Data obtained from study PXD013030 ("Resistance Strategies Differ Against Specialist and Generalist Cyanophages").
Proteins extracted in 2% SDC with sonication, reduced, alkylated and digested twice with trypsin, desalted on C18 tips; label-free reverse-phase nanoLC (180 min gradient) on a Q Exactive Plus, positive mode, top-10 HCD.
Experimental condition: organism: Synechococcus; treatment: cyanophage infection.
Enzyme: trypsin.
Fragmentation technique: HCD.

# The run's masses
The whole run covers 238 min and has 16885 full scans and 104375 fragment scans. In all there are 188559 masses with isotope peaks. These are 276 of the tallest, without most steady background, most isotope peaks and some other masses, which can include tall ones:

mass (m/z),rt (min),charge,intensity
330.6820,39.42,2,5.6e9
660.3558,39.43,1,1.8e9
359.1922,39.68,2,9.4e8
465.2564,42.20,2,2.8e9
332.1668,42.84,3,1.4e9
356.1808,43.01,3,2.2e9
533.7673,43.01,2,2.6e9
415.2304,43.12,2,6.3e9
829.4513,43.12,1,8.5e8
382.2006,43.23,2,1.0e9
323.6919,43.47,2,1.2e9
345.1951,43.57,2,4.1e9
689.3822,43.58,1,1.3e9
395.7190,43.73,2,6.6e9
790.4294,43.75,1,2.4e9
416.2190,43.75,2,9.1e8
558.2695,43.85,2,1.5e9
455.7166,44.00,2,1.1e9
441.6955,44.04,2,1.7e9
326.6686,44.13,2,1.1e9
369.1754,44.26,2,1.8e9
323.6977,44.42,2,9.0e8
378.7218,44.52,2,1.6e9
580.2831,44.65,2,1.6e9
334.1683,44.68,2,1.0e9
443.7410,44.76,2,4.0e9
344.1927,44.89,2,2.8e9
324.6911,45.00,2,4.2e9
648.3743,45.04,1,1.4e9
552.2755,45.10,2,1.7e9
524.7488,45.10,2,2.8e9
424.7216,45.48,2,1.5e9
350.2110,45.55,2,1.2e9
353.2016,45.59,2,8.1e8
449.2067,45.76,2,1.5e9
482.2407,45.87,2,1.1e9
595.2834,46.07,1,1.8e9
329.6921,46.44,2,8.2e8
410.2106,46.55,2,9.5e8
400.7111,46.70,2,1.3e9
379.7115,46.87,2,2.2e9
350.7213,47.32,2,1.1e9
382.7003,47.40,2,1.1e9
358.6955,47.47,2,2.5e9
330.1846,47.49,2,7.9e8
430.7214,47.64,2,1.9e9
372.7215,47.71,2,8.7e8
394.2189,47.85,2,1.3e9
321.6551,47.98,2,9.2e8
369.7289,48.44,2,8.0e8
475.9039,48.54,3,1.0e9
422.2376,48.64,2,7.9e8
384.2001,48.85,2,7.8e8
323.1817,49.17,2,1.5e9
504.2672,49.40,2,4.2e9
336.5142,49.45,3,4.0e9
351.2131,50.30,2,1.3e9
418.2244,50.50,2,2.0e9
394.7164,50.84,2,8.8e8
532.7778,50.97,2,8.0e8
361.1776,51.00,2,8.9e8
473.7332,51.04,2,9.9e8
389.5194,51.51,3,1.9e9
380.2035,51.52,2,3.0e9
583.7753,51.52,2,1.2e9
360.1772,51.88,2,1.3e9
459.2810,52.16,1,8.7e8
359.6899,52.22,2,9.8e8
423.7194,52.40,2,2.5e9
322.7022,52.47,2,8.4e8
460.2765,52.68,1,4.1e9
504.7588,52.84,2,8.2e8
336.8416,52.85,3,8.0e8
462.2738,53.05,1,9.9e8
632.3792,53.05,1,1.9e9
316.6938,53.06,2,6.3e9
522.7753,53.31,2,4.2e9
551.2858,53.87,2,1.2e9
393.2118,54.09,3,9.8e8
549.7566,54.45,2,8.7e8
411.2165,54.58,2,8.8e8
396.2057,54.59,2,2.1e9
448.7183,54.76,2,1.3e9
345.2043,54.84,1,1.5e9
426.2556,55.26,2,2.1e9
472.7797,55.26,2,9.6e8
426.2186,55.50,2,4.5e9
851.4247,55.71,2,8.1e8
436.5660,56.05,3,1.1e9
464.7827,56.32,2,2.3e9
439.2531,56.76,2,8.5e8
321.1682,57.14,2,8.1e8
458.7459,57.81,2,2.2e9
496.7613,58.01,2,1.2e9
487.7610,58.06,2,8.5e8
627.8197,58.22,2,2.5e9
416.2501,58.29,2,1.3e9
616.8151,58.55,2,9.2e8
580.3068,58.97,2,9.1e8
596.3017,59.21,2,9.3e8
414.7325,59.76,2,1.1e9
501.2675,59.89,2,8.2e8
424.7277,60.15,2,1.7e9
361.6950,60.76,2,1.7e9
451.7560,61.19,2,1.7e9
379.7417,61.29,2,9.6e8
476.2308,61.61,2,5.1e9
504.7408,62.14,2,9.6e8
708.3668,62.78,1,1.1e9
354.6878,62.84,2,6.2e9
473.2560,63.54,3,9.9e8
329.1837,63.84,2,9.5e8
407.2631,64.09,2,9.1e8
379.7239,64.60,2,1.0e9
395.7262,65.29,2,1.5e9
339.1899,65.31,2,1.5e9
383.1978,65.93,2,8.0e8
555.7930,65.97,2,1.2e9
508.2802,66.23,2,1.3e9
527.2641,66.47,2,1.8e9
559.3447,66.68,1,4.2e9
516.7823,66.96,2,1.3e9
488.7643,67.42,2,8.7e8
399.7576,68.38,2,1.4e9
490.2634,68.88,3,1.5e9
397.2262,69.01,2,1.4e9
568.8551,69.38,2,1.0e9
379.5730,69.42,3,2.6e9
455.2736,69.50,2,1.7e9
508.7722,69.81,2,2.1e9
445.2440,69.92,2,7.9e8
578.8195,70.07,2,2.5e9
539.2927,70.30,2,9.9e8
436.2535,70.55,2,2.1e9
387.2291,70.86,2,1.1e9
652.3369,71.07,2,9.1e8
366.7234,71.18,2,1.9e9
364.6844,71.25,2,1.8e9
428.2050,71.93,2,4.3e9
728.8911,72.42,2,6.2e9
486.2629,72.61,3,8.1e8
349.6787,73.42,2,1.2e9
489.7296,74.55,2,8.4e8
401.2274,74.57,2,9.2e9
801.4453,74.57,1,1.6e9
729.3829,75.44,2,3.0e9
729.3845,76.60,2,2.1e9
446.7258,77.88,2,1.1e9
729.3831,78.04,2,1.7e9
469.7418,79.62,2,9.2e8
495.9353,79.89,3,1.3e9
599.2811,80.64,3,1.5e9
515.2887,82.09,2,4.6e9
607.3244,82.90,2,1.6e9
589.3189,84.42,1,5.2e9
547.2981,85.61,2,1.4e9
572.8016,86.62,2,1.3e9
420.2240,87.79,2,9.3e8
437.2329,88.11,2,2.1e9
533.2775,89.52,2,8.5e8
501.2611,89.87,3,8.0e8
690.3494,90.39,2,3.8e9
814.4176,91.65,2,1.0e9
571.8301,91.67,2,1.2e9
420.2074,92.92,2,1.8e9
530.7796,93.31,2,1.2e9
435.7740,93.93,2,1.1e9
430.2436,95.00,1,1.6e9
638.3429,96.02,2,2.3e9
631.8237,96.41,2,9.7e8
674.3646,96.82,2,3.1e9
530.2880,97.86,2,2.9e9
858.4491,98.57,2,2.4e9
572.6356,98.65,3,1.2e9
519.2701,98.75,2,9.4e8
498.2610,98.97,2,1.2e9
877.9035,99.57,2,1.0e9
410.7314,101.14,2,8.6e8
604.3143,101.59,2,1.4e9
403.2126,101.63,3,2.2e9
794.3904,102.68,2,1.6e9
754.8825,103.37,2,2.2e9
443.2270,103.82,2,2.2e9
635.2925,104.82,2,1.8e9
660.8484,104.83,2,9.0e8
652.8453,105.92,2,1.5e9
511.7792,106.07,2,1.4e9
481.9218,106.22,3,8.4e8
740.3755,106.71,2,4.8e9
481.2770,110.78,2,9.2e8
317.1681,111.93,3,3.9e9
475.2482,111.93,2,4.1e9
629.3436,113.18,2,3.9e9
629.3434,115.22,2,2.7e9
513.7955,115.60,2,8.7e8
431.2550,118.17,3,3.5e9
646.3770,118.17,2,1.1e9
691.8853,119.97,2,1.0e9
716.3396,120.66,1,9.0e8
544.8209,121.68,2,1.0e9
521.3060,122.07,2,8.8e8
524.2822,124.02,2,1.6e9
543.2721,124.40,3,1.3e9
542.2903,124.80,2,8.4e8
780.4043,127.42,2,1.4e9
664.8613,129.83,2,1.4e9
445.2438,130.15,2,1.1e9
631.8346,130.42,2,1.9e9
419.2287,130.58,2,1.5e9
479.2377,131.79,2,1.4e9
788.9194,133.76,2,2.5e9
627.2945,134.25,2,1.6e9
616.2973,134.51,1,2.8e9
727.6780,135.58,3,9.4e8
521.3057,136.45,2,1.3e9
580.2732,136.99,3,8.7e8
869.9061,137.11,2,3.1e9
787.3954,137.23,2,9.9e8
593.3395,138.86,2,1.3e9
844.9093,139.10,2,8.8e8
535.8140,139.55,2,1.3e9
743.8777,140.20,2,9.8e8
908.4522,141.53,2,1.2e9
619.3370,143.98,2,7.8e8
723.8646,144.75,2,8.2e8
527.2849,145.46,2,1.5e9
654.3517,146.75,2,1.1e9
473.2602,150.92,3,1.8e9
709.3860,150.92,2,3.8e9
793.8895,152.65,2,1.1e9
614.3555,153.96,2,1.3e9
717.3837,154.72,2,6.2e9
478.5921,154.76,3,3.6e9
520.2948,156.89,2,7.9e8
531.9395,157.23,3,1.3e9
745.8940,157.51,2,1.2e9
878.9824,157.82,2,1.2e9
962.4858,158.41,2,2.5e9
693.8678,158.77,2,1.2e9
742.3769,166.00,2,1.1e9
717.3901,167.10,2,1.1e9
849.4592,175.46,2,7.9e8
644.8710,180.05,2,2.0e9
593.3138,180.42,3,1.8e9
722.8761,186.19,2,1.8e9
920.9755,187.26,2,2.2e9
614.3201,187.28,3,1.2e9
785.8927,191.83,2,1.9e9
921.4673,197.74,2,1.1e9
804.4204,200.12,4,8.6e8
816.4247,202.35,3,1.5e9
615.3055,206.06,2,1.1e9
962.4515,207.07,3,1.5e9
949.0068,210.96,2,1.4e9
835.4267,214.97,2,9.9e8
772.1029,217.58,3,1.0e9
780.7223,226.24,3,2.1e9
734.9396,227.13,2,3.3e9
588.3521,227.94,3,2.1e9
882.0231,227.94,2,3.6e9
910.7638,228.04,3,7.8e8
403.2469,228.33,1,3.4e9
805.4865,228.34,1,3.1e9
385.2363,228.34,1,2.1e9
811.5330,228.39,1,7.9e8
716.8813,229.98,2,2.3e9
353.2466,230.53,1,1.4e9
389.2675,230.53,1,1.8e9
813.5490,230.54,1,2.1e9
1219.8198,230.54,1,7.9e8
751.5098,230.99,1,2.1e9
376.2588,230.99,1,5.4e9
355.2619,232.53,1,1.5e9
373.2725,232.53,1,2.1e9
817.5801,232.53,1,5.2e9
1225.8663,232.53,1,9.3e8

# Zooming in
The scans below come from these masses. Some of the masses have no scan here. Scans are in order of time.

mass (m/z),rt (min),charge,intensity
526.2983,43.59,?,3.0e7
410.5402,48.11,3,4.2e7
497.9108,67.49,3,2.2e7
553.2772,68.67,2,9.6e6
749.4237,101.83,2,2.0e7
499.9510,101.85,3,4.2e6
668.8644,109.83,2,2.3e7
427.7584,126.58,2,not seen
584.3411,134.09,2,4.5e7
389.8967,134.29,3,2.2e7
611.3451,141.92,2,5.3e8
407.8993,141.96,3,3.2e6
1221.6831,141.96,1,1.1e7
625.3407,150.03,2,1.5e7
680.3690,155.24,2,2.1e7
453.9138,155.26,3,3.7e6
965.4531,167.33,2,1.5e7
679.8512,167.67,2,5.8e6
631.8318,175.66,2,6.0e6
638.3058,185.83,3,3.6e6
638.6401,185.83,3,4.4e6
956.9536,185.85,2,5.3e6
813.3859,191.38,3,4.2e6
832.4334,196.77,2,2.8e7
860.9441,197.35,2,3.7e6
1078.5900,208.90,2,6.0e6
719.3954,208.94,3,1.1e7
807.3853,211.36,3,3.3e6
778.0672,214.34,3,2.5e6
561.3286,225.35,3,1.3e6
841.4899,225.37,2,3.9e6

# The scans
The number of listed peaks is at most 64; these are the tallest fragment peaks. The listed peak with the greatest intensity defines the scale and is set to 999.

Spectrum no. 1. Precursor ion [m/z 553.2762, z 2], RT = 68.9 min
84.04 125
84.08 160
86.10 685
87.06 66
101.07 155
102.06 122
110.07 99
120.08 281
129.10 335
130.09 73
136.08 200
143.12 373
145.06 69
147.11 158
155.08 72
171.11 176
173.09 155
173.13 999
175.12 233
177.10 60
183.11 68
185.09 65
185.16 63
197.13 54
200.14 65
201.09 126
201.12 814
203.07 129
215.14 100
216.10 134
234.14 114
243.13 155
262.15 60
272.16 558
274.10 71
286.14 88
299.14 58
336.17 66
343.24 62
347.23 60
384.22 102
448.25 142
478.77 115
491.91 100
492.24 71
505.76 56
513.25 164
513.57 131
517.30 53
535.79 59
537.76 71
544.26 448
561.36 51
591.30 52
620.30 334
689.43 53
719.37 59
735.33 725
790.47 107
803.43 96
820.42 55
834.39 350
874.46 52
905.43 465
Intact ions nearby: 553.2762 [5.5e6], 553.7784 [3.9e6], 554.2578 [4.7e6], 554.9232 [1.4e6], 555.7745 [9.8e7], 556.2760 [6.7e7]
Assignment: SLAVDGDSVSR (prob. 0.99)
Peak assignments:
- 86.10: imm L/I
- 143.12: internal AV-CO
- 171.11: internal AV
- 173.13: a2
- 175.12: y1
- 183.11: b2-H2O
- 201.12: b2
- 203.07: internal DS
- 262.15: y2
- 272.16: b3
- 286.14: internal AVD
- 448.25: y4
- 620.30: y6
- 735.33: y7
- 834.39: y8
- 905.43: y9

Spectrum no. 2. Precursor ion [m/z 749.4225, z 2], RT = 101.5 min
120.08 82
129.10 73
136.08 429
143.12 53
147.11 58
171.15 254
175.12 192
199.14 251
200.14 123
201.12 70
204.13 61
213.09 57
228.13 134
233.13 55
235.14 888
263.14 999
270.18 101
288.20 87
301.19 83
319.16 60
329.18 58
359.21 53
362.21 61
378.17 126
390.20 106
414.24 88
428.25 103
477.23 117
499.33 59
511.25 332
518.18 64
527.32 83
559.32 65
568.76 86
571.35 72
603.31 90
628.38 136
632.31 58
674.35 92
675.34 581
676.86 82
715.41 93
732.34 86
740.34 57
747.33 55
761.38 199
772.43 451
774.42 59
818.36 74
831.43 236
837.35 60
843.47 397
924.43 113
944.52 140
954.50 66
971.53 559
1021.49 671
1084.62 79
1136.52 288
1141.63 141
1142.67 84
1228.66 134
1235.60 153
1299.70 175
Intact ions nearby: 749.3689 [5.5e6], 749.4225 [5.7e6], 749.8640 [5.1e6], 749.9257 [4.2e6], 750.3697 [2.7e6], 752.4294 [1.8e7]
Assignment: VVASGIQAGSGPSVIR (prob. 0.99)
Peak assignments:
- 171.15: a2
- 175.12: y1
- 199.14: b2
- 270.18: b3
- 288.20: y2
- 329.18: internal ASGI
- 414.24: b5
- 499.33: a6
- 527.32: b6
- 571.35: y5
- 628.38: y6
- 715.41: y7
- 772.43: y8
- 843.47: y9
- 954.50: y10-NH3
- 971.53: y10
- 1084.62: y11
- 1141.63: y12
- 1228.66: y13
- 1299.70: y14

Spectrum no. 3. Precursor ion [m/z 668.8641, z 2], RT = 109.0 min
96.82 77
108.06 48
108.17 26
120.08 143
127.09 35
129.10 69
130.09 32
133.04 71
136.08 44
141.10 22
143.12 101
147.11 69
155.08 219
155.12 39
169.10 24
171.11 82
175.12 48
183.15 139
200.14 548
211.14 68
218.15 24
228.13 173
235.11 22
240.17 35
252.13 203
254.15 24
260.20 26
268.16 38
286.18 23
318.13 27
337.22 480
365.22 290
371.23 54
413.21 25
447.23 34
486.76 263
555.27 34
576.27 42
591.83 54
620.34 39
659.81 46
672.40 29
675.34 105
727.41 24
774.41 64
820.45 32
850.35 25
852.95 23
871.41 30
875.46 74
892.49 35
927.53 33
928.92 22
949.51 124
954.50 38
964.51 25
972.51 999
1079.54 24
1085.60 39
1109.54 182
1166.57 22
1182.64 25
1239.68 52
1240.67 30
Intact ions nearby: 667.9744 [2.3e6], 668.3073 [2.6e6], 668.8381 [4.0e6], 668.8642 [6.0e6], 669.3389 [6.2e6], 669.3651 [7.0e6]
Assignment: PGPLPTVVEQSGR (prob. 0.99)
Peak assignments:
- 127.09: a2
- 155.08: b2
- 175.12: y1
- 183.15: internal PL-CO
- 211.14: internal PL
- 252.13: b3
- 268.16: internal GPL
- 337.22: a4
- 365.22: b4
- 447.23: y4
- 486.76: y9^2
- 576.27: y5
- 591.83: y11^2
- 620.34: y12^2
- 675.34: y6
- 774.41: y7
- 875.46: y8
- 954.50: y9-H2O
- 972.51: y9
- 1085.60: y10
- 1182.64: y11
- 1239.68: y12

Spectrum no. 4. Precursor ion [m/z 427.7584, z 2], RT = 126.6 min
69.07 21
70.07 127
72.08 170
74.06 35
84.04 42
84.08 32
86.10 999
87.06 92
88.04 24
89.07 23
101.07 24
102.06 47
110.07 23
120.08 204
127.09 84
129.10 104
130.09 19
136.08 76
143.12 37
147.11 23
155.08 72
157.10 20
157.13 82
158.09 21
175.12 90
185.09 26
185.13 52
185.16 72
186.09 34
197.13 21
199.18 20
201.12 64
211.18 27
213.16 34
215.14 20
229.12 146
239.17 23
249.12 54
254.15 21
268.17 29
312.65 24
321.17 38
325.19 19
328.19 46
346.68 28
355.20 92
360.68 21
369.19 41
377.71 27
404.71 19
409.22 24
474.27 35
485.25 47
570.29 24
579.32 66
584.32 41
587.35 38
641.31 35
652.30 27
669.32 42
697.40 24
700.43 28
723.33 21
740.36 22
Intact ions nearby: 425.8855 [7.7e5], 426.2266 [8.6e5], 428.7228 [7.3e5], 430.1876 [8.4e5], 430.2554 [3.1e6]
Assignment: GPLLDALR (prob. 0.95)
Peak assignments:
- 70.07: imm P
- 86.10: imm L/I
- 88.04: imm D
- 127.09: a2
- 155.08: b2
- 158.09: y1-NH3
- 175.12: y1
- 268.17: b3
- 474.27: y4
- 587.35: y5
- 700.43: y6

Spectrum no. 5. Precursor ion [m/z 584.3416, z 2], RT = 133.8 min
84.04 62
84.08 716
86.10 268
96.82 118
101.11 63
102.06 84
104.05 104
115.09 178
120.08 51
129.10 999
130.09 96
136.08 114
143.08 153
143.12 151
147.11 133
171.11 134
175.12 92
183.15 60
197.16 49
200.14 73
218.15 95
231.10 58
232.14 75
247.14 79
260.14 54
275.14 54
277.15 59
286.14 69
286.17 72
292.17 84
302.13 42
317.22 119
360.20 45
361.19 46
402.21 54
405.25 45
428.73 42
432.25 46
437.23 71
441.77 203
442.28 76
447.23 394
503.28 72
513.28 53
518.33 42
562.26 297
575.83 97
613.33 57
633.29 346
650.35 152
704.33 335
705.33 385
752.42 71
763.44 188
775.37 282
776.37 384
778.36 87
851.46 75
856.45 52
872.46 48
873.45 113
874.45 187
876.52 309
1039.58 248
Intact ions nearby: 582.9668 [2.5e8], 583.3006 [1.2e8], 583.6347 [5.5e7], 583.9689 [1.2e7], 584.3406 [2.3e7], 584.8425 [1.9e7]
Assignment: KYLLFADVAK (prob. 0.99)
Peak assignments:
- 84.08: imm K-NH3
- 86.10: imm L/I
- 101.11: a1
- 120.08: imm F
- 129.10: y1-H2O
- 130.09: y1-NH3
- 136.08: imm Y
- 147.11: y1
- 200.14: y2-H2O
- 218.15: y2
- 275.14: b2-NH3
- 292.17: b2
- 317.22: y3
- 405.25: b3
- 432.25: y4
- 503.28: y5
- 518.33: b4
- 575.83: precursor-NH3^2
- 650.35: y6
- 763.44: y7
- 851.46: b7
- 876.52: y8
- 1039.58: y9

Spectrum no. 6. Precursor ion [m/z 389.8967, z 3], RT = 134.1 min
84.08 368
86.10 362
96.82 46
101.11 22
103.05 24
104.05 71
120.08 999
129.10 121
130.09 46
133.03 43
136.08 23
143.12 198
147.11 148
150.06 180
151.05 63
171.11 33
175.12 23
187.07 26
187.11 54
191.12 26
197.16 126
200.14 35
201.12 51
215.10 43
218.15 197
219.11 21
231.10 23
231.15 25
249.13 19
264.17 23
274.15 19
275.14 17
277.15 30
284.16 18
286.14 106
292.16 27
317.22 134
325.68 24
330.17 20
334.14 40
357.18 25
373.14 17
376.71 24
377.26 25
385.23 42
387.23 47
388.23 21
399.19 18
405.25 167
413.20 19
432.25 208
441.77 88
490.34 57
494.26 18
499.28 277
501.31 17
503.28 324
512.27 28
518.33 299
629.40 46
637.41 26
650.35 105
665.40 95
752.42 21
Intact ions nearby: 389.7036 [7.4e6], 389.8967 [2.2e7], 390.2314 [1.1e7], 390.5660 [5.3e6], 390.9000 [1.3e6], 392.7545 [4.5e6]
The same neutral mass as scan 5, at another charge and at about the same time. Shared peaks include that scan's b3, b4, y1, y2, y3, y4, y5 and y6.
Assignment: KYLLFADVAK (prob. 0.99)
Peak assignments:
- 84.08: imm K-NH3
- 86.10: imm L/I
- 101.11: a1
- 120.08: imm F
- 129.10: y1-H2O
- 130.09: y1-NH3
- 136.08: imm Y
- 143.12: internal VA-CO
- 147.11: y1
- 171.11: internal VA
- 187.07: internal AD
- 187.11: internal DV-CO
- 191.12: internal FA-CO
- 200.14: y2-H2O
- 201.12: y2-NH3
- 215.10: internal DV
- 218.15: y2
- 219.11: internal FA
- 264.17: a2
- 274.15: b2-H2O
- 275.14: b2-NH3
- 277.15: internal YL
- 286.14: internal ADV
- 292.16: b2
- 317.22: y3
- 325.68: y6^2
- 334.14: internal FAD
- 357.18: internal ADVA
- 377.26: a3
- 405.25: b3
- 432.25: y4
- 490.34: a4
- 501.31: b4-NH3
- 503.28: y5
- 518.33: b4
- 637.41: a5
- 650.35: y6
- 665.40: b5

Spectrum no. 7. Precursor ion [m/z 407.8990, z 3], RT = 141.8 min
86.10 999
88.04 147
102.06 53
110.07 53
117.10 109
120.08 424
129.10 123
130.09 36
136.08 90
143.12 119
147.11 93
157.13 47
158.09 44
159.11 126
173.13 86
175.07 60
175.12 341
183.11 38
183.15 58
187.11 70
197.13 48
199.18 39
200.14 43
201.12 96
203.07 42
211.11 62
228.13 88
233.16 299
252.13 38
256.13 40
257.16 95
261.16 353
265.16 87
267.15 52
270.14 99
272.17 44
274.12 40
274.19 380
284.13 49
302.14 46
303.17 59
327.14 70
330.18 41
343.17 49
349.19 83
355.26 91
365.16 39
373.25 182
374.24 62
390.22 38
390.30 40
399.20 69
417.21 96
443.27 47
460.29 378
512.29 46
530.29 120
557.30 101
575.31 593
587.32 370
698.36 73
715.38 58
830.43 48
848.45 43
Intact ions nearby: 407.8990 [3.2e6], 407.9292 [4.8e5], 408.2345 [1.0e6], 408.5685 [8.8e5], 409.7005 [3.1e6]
Assignment: IFISSVDSVVR (prob. 0.99)
Peak assignments:
- 86.10: imm L/I
- 88.04: imm D
- 120.08: imm F
- 158.09: y1-NH3
- 159.11: internal SV-CO
- 173.13: internal IS-CO
- 175.07: internal SS
- 175.12: y1
- 183.11: internal IS-H2O
- 187.11: internal SV
- 201.12: internal IS
- 203.07: internal DS
- 233.16: a2
- 257.16: y2-NH3
- 261.16: b2
- 274.19: y2
- 373.25: y3
- 374.24: b3
- 443.27: b4-H2O
- 460.29: y4
- 557.30: y5-H2O
- 575.31: y5
- 830.43: y8-H2O
- 848.45: y8

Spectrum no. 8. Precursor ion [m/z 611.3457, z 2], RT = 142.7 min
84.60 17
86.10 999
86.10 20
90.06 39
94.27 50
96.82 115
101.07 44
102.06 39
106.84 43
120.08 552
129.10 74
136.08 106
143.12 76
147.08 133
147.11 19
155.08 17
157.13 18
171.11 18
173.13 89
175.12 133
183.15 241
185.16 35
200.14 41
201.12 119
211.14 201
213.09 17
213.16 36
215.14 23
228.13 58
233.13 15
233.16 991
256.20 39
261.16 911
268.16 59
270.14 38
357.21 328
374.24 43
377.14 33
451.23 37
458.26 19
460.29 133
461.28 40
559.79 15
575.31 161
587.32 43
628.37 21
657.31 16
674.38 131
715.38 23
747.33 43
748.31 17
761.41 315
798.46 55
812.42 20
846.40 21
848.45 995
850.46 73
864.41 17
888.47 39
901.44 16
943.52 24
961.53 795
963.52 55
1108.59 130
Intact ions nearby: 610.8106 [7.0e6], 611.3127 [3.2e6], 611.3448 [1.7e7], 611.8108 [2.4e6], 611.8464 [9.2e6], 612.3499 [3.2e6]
The same neutral mass as scan 7, at another charge. Shared peaks include scan 7's b2, b3, y1, y4, y5 and y8.
Assignment: IFISSVDSVVR (prob. 0.99)
Peak assignments:
- 86.10: imm L/I
- 120.08: imm F
- 173.13: internal IS-CO
- 175.12: y1
- 201.12: internal IS
- 233.16: a2
- 261.16: b2
- 374.24: b3
- 460.29: y4
- 461.28: b4
- 575.31: y5
- 674.38: y6
- 761.41: y7
- 848.45: y8
- 943.52: y9-H2O
- 961.53: y9
- 1108.59: y10

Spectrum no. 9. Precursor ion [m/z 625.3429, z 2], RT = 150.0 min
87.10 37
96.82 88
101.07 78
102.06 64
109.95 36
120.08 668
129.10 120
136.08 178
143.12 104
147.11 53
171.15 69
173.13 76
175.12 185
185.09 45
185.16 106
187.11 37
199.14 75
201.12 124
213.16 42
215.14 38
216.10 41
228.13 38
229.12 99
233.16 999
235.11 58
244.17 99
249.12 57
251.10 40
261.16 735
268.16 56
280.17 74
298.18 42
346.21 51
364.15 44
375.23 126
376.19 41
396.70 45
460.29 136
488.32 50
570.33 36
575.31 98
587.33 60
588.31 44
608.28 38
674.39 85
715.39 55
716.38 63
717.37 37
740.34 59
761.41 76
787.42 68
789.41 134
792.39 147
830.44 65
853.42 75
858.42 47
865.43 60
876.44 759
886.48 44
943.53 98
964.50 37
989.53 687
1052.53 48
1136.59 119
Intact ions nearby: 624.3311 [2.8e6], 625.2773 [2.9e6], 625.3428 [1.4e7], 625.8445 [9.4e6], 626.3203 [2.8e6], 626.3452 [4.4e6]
Compared with scan 8, this peptide measures about 27.99 Da heavier. The peaks in common include that scan's b2, y1, y4, y5 and y6. Moved by the same mass: that scan's y7 to 789.41, y8 to 876.44, y9 to 989.53, y10 to 1136.59.
Assignment: IFISS(fo)VDSVVR (prob. 0.75); IFIS(fo)SVDSVVR (prob. 0.15)
The peaks do not settle the modification site.
Peak assignments for the first candidate:
- 120.08: imm F
- 171.15: internal VV-CO
- 173.13: internal IS-CO
- 175.12: y1
- 187.11: internal SV
- 199.14: internal VV
- 201.12: internal IS
- 233.16: a2
- 261.16: b2
- 460.29: y4
- 575.31: y5
- 674.39: y6
- 789.41: y7
- 876.44: y8
- 989.53: y9
- 1136.59: y10

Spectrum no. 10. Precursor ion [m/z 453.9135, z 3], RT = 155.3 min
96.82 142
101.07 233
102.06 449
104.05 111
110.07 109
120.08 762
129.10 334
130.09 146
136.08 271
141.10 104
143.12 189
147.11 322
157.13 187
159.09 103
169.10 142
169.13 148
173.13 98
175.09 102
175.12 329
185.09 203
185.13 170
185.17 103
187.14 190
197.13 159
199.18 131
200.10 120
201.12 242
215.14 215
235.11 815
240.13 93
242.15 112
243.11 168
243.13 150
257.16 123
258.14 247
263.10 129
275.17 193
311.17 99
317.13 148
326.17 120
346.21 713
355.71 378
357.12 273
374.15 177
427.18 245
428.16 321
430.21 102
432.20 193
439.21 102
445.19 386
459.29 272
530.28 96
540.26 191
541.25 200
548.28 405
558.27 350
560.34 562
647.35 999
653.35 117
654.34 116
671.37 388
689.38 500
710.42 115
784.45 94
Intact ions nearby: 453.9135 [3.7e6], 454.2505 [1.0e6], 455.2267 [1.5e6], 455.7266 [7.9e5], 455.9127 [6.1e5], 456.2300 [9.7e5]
Assignment: QNMALLETIAQK (prob. 0.99)
Peak assignments:
- 101.07: a1
- 102.06: imm E
- 104.05: imm M
- 129.10: y1-H2O
- 130.09: y1-NH3
- 147.11: y1
- 157.13: internal AL-CO
- 185.13: internal AL
- 187.14: internal TI-CO
- 197.13: internal TI-H2O
- 200.10: internal AQ
- 215.14: internal TI
- 243.11: b2
- 243.13: internal LE
- 257.16: y2-H2O
- 258.14: y2-NH3
- 275.17: y2
- 317.13: internal NMA
- 346.21: y3
- 357.12: b3-NH3
- 374.15: b3
- 427.18: b4-H2O
- 428.16: b4-NH3
- 430.21: internal NMAL
- 445.19: b4
- 459.29: y4
- 530.28: a5
- 540.26: b5-H2O
- 541.25: b5-NH3
- 558.27: b5
- 560.34: y5
- 653.35: b6-H2O
- 671.37: y6-H2O
- 689.38: y6
- 784.45: y7-H2O

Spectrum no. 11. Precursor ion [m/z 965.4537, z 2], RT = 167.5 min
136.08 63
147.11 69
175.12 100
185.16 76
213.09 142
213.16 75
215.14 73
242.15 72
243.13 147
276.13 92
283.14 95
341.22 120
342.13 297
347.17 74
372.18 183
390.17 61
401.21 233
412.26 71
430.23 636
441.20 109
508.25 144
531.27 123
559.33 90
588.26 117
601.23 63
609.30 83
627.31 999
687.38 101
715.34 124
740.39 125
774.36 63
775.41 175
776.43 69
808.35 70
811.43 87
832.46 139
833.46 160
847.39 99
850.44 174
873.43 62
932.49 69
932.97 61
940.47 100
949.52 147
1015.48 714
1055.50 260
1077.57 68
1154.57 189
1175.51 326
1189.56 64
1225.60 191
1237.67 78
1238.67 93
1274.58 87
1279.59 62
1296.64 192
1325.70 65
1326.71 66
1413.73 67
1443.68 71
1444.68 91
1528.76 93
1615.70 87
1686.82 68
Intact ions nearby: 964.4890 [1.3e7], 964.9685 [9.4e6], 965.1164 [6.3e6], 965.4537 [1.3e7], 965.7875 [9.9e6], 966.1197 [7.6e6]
Assignment: FQNFLDNQM(ox)PQEVFR as its M+1 isotope (prob. 0.45)
Peak assignments:
- 175.12: y1
- 276.13: b2
- 390.17: b3
- 775.41: y6
- 1279.59: y10

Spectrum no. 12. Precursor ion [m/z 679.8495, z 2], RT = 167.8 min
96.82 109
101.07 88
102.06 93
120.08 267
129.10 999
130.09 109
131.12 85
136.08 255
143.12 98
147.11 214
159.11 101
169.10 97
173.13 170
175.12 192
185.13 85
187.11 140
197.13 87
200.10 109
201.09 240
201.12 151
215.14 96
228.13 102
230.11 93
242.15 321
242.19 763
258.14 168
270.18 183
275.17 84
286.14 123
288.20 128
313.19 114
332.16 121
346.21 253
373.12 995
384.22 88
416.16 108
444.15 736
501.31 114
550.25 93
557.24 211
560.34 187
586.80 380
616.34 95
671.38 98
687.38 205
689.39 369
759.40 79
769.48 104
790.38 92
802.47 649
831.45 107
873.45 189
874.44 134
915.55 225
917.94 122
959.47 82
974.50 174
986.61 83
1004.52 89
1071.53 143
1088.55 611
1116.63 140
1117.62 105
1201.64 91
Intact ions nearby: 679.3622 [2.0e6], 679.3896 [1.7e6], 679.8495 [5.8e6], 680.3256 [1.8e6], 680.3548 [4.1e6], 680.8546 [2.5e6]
Against scan 10, the neutral mass is about 1.03 Da lighter. Recurring here: scan 10's y1, y2, y3, y5 and y6. Moved by the same mass: scan 10's b3 to 373.12, b4 to 444.15, b5 to 557.24.
Assignment: (pyro)-QNM(ox)ALLETIAQK (prob. 0.99)
Peak assignments:
- 101.07: imm Q
- 102.06: imm E
- 129.10: y1-H2O
- 130.09: y1-NH3
- 147.11: y1
- 258.14: y2-NH3
- 275.17: y2
- 313.19: internal IAQ
- 332.16: internal M(ox)AL
- 346.21: y3
- 373.12: b3
- 416.16: a4
- 444.15: b4
- 557.24: b5
- 560.34: y5
- 689.39: y6
- 802.47: y7
- 915.55: y8

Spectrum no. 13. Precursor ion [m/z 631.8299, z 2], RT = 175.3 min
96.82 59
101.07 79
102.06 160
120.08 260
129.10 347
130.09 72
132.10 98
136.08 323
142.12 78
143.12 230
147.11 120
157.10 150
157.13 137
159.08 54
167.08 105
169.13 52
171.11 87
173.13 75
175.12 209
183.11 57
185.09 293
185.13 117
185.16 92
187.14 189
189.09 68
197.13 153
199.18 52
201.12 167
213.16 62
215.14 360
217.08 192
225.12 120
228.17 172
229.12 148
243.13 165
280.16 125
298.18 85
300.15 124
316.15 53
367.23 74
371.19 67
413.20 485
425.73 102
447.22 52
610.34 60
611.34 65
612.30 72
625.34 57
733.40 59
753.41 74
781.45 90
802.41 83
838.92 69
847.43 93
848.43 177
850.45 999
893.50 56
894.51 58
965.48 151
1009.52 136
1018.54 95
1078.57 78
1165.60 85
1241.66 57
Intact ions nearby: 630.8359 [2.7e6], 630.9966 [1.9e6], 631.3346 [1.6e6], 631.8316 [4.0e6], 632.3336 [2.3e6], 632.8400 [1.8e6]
Assignment: PSLDPGAFGVFR (prob. 0.99)
Peak assignments:
- 120.08: imm F
- 157.10: a2
- 167.08: b2-H2O
- 175.12: y1
- 185.09: b2
- 280.16: b3-H2O
- 298.18: b3
- 316.15: internal SLD
- 413.20: b4
- 425.73: y8^2
- 625.34: y5
- 753.41: y7
- 850.45: y8
- 965.48: y9
- 1078.57: y10
- 1165.60: y11

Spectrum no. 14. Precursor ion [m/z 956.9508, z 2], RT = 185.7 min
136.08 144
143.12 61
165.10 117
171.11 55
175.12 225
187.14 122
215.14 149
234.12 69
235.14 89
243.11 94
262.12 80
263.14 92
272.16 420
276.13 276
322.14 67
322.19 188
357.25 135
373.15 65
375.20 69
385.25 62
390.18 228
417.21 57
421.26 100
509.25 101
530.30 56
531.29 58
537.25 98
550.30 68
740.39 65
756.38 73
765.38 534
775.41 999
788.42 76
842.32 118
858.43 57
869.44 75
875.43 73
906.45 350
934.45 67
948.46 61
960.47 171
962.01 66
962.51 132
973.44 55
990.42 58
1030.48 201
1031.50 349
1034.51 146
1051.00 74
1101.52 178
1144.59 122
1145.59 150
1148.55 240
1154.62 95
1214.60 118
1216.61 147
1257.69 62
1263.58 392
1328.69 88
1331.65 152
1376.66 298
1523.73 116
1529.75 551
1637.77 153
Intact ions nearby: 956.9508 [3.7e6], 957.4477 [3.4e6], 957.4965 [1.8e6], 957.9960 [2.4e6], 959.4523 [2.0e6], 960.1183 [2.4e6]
Assignment: FQNFLDNQMPQEVFR (prob. 0.99)
Peak assignments:
- 175.12: y1
- 234.12: internal NF-CO
- 243.11: internal QN
- 262.12: internal NF
- 276.13: b2
- 322.19: y2
- 373.15: b3-NH3
- 375.20: internal NFL
- 390.18: b3
- 421.26: y3
- 509.25: a4
- 537.25: b4
- 775.41: y6
- 906.45: y7
- 990.42: b8-NH3
- 1034.51: y8
- 1148.55: y9
- 1263.58: y10
- 1376.66: y11
- 1523.73: y12
- 1637.77: y13

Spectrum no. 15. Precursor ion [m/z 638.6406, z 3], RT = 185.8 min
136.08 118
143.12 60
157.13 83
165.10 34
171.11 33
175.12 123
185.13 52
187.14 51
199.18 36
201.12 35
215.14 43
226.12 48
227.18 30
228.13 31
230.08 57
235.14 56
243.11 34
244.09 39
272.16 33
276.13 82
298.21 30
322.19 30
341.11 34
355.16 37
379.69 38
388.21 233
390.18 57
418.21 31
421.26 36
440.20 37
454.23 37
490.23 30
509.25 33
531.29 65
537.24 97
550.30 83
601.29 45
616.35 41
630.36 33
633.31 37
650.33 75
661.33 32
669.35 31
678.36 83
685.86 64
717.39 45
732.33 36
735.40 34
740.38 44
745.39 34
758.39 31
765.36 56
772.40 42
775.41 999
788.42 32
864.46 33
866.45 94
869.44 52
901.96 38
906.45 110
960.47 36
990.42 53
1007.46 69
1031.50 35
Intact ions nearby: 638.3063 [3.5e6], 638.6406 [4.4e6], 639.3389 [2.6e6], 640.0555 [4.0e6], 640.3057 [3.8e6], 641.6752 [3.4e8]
Assignment: FQNFLDNQMPQEVFR as its M+1 isotope (prob. 0.99)
Peak assignments:
- 175.12: y1
- 226.12: internal PQ
- 230.08: internal DN
- 243.11: internal QN
- 276.13: b2
- 322.19: y2
- 355.16: internal PQE
- 379.69: y6-NH3^2
- 388.21: y6^2
- 390.18: b3
- 421.26: y3
- 454.23: internal PQEV
- 490.23: internal NFLD
- 509.25: y8-NH3^2
- 537.24: b4
- 550.30: y4
- 633.31: b5-NH3
- 650.33: b5
- 661.33: y5-NH3
- 678.36: y5
- 758.39: y6-NH3
- 765.36: b6
- 775.41: y6
- 906.45: y7
- 990.42: b8-NH3
- 1007.46: b8

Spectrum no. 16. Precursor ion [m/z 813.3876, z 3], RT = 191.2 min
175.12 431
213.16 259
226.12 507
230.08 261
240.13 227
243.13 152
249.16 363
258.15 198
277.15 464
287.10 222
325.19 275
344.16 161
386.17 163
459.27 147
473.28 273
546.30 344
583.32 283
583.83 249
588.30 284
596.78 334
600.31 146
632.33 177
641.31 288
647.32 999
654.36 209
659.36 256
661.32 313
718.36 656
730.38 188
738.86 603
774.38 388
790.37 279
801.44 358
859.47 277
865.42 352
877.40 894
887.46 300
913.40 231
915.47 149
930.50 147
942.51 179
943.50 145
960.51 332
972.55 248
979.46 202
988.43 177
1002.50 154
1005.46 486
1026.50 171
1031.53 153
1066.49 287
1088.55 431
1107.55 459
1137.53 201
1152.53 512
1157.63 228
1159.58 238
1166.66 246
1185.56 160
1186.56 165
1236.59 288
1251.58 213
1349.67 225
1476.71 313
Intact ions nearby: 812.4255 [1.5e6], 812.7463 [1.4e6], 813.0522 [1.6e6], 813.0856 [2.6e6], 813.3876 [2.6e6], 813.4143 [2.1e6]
Assignment: NDGVNNADLITTAASNFAPDM(ox)IR as its M+2 isotope (prob. 0.90); NDGVNNADLITTAASNFAP(ox)DMIR as its M+2 isotope (prob. 0.05)
The peaks do not settle the modification site.
Peak assignments for the first candidate:
- 175.12: y1
- 230.08: b2
- 287.10: b3
- 344.16: internal AASN
- 386.17: b4
- 583.32: y5-CH4SO
- 647.32: y5
- 654.36: y6-CH4SO
- 718.36: y6
- 865.42: y7
- 913.40: b9
- 979.46: y8
- 1002.50: y9-CH4SO
- 1066.49: y9
- 1137.53: y10

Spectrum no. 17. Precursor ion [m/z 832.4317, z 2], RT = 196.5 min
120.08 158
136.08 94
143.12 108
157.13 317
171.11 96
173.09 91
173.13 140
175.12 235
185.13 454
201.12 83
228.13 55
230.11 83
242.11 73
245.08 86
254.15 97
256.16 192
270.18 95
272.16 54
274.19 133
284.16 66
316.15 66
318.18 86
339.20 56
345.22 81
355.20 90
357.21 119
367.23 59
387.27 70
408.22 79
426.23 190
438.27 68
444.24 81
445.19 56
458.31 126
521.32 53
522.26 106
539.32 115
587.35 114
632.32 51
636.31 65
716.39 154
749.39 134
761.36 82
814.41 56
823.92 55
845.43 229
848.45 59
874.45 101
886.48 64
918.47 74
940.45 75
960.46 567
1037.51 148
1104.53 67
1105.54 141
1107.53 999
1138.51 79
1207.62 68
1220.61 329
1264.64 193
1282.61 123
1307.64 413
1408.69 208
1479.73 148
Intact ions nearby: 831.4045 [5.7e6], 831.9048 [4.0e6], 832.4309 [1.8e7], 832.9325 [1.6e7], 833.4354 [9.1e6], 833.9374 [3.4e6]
Assignment: ALATSLFDEEEALVR (prob. 0.99)
Peak assignments:
- 120.08: imm F
- 157.13: a2
- 173.09: internal AT
- 173.13: internal SL-CO
- 175.12: y1
- 185.13: b2
- 201.12: internal SL
- 245.08: internal DE
- 256.16: b3
- 274.19: y2
- 339.20: b4-H2O
- 357.21: b4
- 387.27: y3
- 426.23: b5-H2O
- 444.24: b5
- 458.31: y4
- 539.32: b6-H2O
- 587.35: y5
- 716.39: y6
- 823.92: precursor-NH3^2
- 845.43: y7
- 960.46: y8
- 1107.53: y9
- 1220.61: y10
- 1307.64: y11
- 1408.69: y12
- 1479.73: y13

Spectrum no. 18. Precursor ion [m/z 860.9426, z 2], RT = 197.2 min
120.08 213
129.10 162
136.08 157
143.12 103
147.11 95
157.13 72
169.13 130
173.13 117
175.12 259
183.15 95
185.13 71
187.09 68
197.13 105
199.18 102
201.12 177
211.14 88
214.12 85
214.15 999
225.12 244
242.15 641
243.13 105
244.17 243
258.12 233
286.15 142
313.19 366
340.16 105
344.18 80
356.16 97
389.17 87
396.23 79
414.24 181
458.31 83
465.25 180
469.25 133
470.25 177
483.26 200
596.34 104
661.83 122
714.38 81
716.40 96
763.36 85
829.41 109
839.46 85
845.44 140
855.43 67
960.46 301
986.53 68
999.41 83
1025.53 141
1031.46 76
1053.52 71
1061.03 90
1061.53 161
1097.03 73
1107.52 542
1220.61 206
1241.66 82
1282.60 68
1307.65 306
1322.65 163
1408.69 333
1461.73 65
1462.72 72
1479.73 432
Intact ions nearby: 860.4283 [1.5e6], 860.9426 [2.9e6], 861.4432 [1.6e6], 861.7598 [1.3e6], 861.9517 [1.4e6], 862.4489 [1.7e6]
Relative to scan 17, the neutral mass is about 57.02 Da heavier. The peaks in common include scan 17's y4, y6, y7, y8, y10, y11, y12 and y13. Shifted by that mass: that scan's b2 to 242.15, b3 to 313.19, b4 to 414.24.
Assignment: (cam)-ALATSLFDEEEALVR (prob. 0.65)
Peak assignments:
- 120.08: imm F
- 157.13: internal LA-CO
- 173.13: internal SL-CO
- 175.12: y1
- 185.13: internal LA
- 201.12: internal SL
- 214.15: a2
- 242.15: b2
- 313.19: b3
- 396.23: b4-H2O
- 414.24: b4
- 458.31: y4
- 483.26: b5-H2O
- 596.34: b6-H2O
- 716.40: y6
- 845.44: y7
- 960.46: y8
- 1220.61: y10
- 1307.65: y11
- 1408.69: y12
- 1461.73: y13-H2O
- 1462.72: y13-NH3
- 1479.73: y13

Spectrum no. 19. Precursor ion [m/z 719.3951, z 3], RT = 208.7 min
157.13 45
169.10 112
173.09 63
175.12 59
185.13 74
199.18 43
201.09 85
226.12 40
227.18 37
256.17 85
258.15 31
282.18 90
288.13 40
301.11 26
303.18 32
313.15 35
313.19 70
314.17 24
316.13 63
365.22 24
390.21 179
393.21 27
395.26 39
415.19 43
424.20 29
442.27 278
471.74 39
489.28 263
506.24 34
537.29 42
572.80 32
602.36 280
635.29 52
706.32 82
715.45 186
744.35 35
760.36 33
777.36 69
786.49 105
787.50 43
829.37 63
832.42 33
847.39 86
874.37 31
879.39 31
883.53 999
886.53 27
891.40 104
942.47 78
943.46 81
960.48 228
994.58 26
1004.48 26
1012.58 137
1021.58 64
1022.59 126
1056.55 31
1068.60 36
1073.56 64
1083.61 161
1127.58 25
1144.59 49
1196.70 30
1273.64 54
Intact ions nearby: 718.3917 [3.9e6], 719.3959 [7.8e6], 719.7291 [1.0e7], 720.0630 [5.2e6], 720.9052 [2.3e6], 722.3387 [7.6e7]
Assignment: LAQFGQDSLLAEPALLVSQR (prob. 0.99)
Peak assignments:
- 157.13: a2
- 169.10: internal PA
- 173.09: internal AE-CO
- 175.12: y1
- 185.13: b2
- 199.18: internal LL-CO
- 201.09: internal AE
- 227.18: internal LL
- 282.18: internal PAL
- 301.11: internal GQD
- 303.18: y2
- 313.19: b3
- 314.17: internal LAE
- 390.21: y3
- 395.26: internal PALL
- 442.27: y8^2
- 489.28: y4
- 602.36: y5
- 715.45: y6
- 760.36: b7
- 786.49: y7
- 847.39: b8
- 883.53: y8
- 942.47: b9-H2O
- 943.46: b9-NH3
- 960.48: b9
- 1012.58: y9
- 1073.56: b10
- 1083.61: y10
- 1127.58: b11-NH3
- 1144.59: b11
- 1196.70: y11
- 1273.64: b12

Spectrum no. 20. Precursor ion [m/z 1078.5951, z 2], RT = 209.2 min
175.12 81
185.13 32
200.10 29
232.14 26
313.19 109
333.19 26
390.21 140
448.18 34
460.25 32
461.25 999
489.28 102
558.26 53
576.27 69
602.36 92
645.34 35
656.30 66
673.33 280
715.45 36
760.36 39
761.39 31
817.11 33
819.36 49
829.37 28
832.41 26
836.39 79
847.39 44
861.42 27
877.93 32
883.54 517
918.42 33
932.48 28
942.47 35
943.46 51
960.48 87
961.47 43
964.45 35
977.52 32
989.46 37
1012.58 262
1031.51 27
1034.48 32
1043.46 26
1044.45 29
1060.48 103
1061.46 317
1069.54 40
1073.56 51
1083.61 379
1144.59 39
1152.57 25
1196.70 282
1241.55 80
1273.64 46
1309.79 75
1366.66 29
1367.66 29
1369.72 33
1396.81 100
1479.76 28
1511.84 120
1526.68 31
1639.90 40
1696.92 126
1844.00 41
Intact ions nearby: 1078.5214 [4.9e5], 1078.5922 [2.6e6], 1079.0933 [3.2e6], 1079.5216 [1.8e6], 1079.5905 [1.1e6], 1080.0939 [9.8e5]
The same neutral mass as scan 19, at another charge. The peaks in common include scan 19's y3, y4, y5, y6, y8, y9, y10 and y11.
Assignment: LAQFGQDSLLAEPALLVSQR (prob. 0.90)
Peak assignments:
- 175.12: y1
- 185.13: b2
- 200.10: internal AQ
- 313.19: b3
- 390.21: y3
- 448.18: internal FGQD
- 460.25: b4
- 489.28: y4
- 602.36: y5
- 645.34: b6
- 715.45: y6
- 760.36: b7
- 847.39: b8
- 883.54: y8
- 932.48: a9
- 942.47: b9-H2O
- 943.46: b9-NH3
- 960.48: b9
- 977.52: y18-H2O^2
- 1012.58: y9
- 1073.56: b10
- 1083.61: y10
- 1144.59: b11
- 1196.70: y11
- 1273.64: b12
- 1309.79: y12
- 1396.81: y13
- 1511.84: y14
- 1639.90: y15
- 1696.92: y16
- 1844.00: y17

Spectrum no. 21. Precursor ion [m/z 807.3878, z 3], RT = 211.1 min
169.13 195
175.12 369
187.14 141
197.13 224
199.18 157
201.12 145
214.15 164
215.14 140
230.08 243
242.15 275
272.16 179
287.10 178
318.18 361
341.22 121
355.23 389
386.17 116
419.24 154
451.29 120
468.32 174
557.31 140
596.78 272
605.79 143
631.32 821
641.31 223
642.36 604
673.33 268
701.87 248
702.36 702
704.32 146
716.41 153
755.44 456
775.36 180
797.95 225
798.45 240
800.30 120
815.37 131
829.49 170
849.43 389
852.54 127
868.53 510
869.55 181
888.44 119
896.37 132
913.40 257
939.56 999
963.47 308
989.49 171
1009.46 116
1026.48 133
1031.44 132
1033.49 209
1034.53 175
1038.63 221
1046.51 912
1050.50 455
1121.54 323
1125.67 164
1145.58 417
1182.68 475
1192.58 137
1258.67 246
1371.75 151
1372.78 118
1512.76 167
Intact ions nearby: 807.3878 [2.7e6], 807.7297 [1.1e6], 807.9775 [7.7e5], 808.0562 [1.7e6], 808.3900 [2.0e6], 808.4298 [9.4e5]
Assignment: NDGVNNADLITTAASNFAPDMIR (prob. 0.99)
Peak assignments:
- 175.12: y1
- 230.08: b2
- 287.10: b3
- 386.17: b4
- 419.24: y3
- 631.32: y5
- 702.36: y6
- 849.43: y7
- 896.37: b9-NH3
- 913.40: b9
- 963.47: y8
- 1009.46: b10-NH3
- 1026.48: b10
- 1050.50: y9
- 1121.54: y10
- 1192.58: y11
Likely also present: QLLLVGTLADAVEDR (2+, m/z 806.95): b2 242.15, b3 355.23, b4 468.32, y6 704.32, y7 775.36, y8 888.44, y9 989.49, y10 1046.51, y11 1145.58, y12 1258.67, y13 1371.75

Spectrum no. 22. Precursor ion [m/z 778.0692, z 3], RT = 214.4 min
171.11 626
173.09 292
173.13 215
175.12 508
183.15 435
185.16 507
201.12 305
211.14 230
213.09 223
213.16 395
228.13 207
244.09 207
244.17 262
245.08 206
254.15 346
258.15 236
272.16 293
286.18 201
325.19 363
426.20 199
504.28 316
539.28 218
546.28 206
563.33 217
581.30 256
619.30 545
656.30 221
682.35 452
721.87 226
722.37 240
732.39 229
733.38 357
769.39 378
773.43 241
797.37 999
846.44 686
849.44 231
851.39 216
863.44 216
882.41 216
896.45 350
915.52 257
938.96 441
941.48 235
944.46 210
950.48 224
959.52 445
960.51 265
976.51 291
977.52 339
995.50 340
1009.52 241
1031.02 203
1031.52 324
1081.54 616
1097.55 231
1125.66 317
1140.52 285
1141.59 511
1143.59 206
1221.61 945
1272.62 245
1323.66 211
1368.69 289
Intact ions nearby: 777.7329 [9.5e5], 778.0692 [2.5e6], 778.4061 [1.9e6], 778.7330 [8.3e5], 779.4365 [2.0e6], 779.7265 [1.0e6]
Assignment: AVTALLEEHFPDLVDTSFTAR (prob. 0.99)
Peak assignments:
- 171.11: b2
- 175.12: y1
- 244.17: a3
- 254.15: b3-H2O
- 272.16: b3
- 286.18: internal TAL
- 325.19: b4-H2O
- 581.30: y5
- 682.35: y6
- 797.37: y7
- 882.41: y15^2
- 896.45: y8
- 938.96: y16^2
- 995.50: y17^2
- 1009.52: y9
- 1031.02: y18^2
- 1031.52: y18^2 M+1
- 1081.54: y19^2
- 1221.61: y11
- 1323.66: b12
- 1368.69: y12

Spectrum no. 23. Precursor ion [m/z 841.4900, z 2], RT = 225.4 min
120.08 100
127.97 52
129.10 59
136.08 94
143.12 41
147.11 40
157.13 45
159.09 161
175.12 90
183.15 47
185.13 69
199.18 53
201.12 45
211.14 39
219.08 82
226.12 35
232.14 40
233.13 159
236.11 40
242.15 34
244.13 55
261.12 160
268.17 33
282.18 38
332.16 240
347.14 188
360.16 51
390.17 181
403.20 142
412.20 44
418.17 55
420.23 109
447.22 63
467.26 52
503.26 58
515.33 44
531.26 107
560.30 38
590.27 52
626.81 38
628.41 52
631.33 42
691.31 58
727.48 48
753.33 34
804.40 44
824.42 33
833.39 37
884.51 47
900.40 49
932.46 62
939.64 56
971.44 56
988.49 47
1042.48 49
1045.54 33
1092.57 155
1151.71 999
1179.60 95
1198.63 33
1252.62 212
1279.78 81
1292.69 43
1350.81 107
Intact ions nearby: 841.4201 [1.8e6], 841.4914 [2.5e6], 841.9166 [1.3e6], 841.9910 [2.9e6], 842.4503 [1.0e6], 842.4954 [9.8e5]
Assignment: ALM(ox)AQPDVLVINLLR (prob. 0.99)
Peak assignments:
- 157.13: a2
- 175.12: y1
- 185.13: b2
- 268.17: b3-CH4SO
- 332.16: b3
- 347.14: internal M(ox)AQ
- 403.20: b4
- 467.26: b5-CH4SO
- 515.33: y4
- 531.26: b5
- 628.41: y5
- 727.48: y6
- 939.64: y8
- 1151.71: y10
- 1279.78: y11
- 1350.81: y12

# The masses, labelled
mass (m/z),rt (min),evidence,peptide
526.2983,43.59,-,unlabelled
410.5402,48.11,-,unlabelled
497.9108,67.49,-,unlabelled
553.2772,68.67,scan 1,SLAVDGDSVSR
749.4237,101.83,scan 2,VVASGIQAGSGPSVIR
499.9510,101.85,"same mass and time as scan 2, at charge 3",VVASGIQAGSGPSVIR
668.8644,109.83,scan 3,PGPLPTVVEQSGR
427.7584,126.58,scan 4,GPLLDALR
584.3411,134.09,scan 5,KYLLFADVAK
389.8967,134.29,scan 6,KYLLFADVAK
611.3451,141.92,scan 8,IFISSVDSVVR
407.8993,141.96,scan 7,IFISSVDSVVR
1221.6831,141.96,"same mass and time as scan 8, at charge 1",IFISSVDSVVR
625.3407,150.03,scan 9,IFISS(fo)VDSVVR (site uncertain)
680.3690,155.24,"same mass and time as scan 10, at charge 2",QNMALLETIAQK
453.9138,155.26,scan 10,QNMALLETIAQK
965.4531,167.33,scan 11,FQNFLDNQM(ox)PQEVFR as its M+1 isotope (only a guess)
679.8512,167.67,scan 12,(pyro)-QNM(ox)ALLETIAQK
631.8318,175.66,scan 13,PSLDPGAFGVFR
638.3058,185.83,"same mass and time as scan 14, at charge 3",FQNFLDNQMPQEVFR
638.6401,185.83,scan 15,FQNFLDNQMPQEVFR as its M+1 isotope
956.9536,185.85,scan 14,FQNFLDNQMPQEVFR
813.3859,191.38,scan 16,NDGVNNADLITTAASNFAPDM(ox)IR as its M+2 isotope (site uncertain)
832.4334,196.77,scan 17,ALATSLFDEEEALVR
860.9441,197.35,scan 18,(cam)-ALATSLFDEEEALVR (uncertain)
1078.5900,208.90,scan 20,LAQFGQDSLLAEPALLVSQR
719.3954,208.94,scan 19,LAQFGQDSLLAEPALLVSQR
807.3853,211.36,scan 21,NDGVNNADLITTAASNFAPDMIR
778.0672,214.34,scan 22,AVTALLEEHFPDLVDTSFTAR
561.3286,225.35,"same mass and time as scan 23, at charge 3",ALM(ox)AQPDVLVINLLR
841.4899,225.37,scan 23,ALM(ox)AQPDVLVINLLR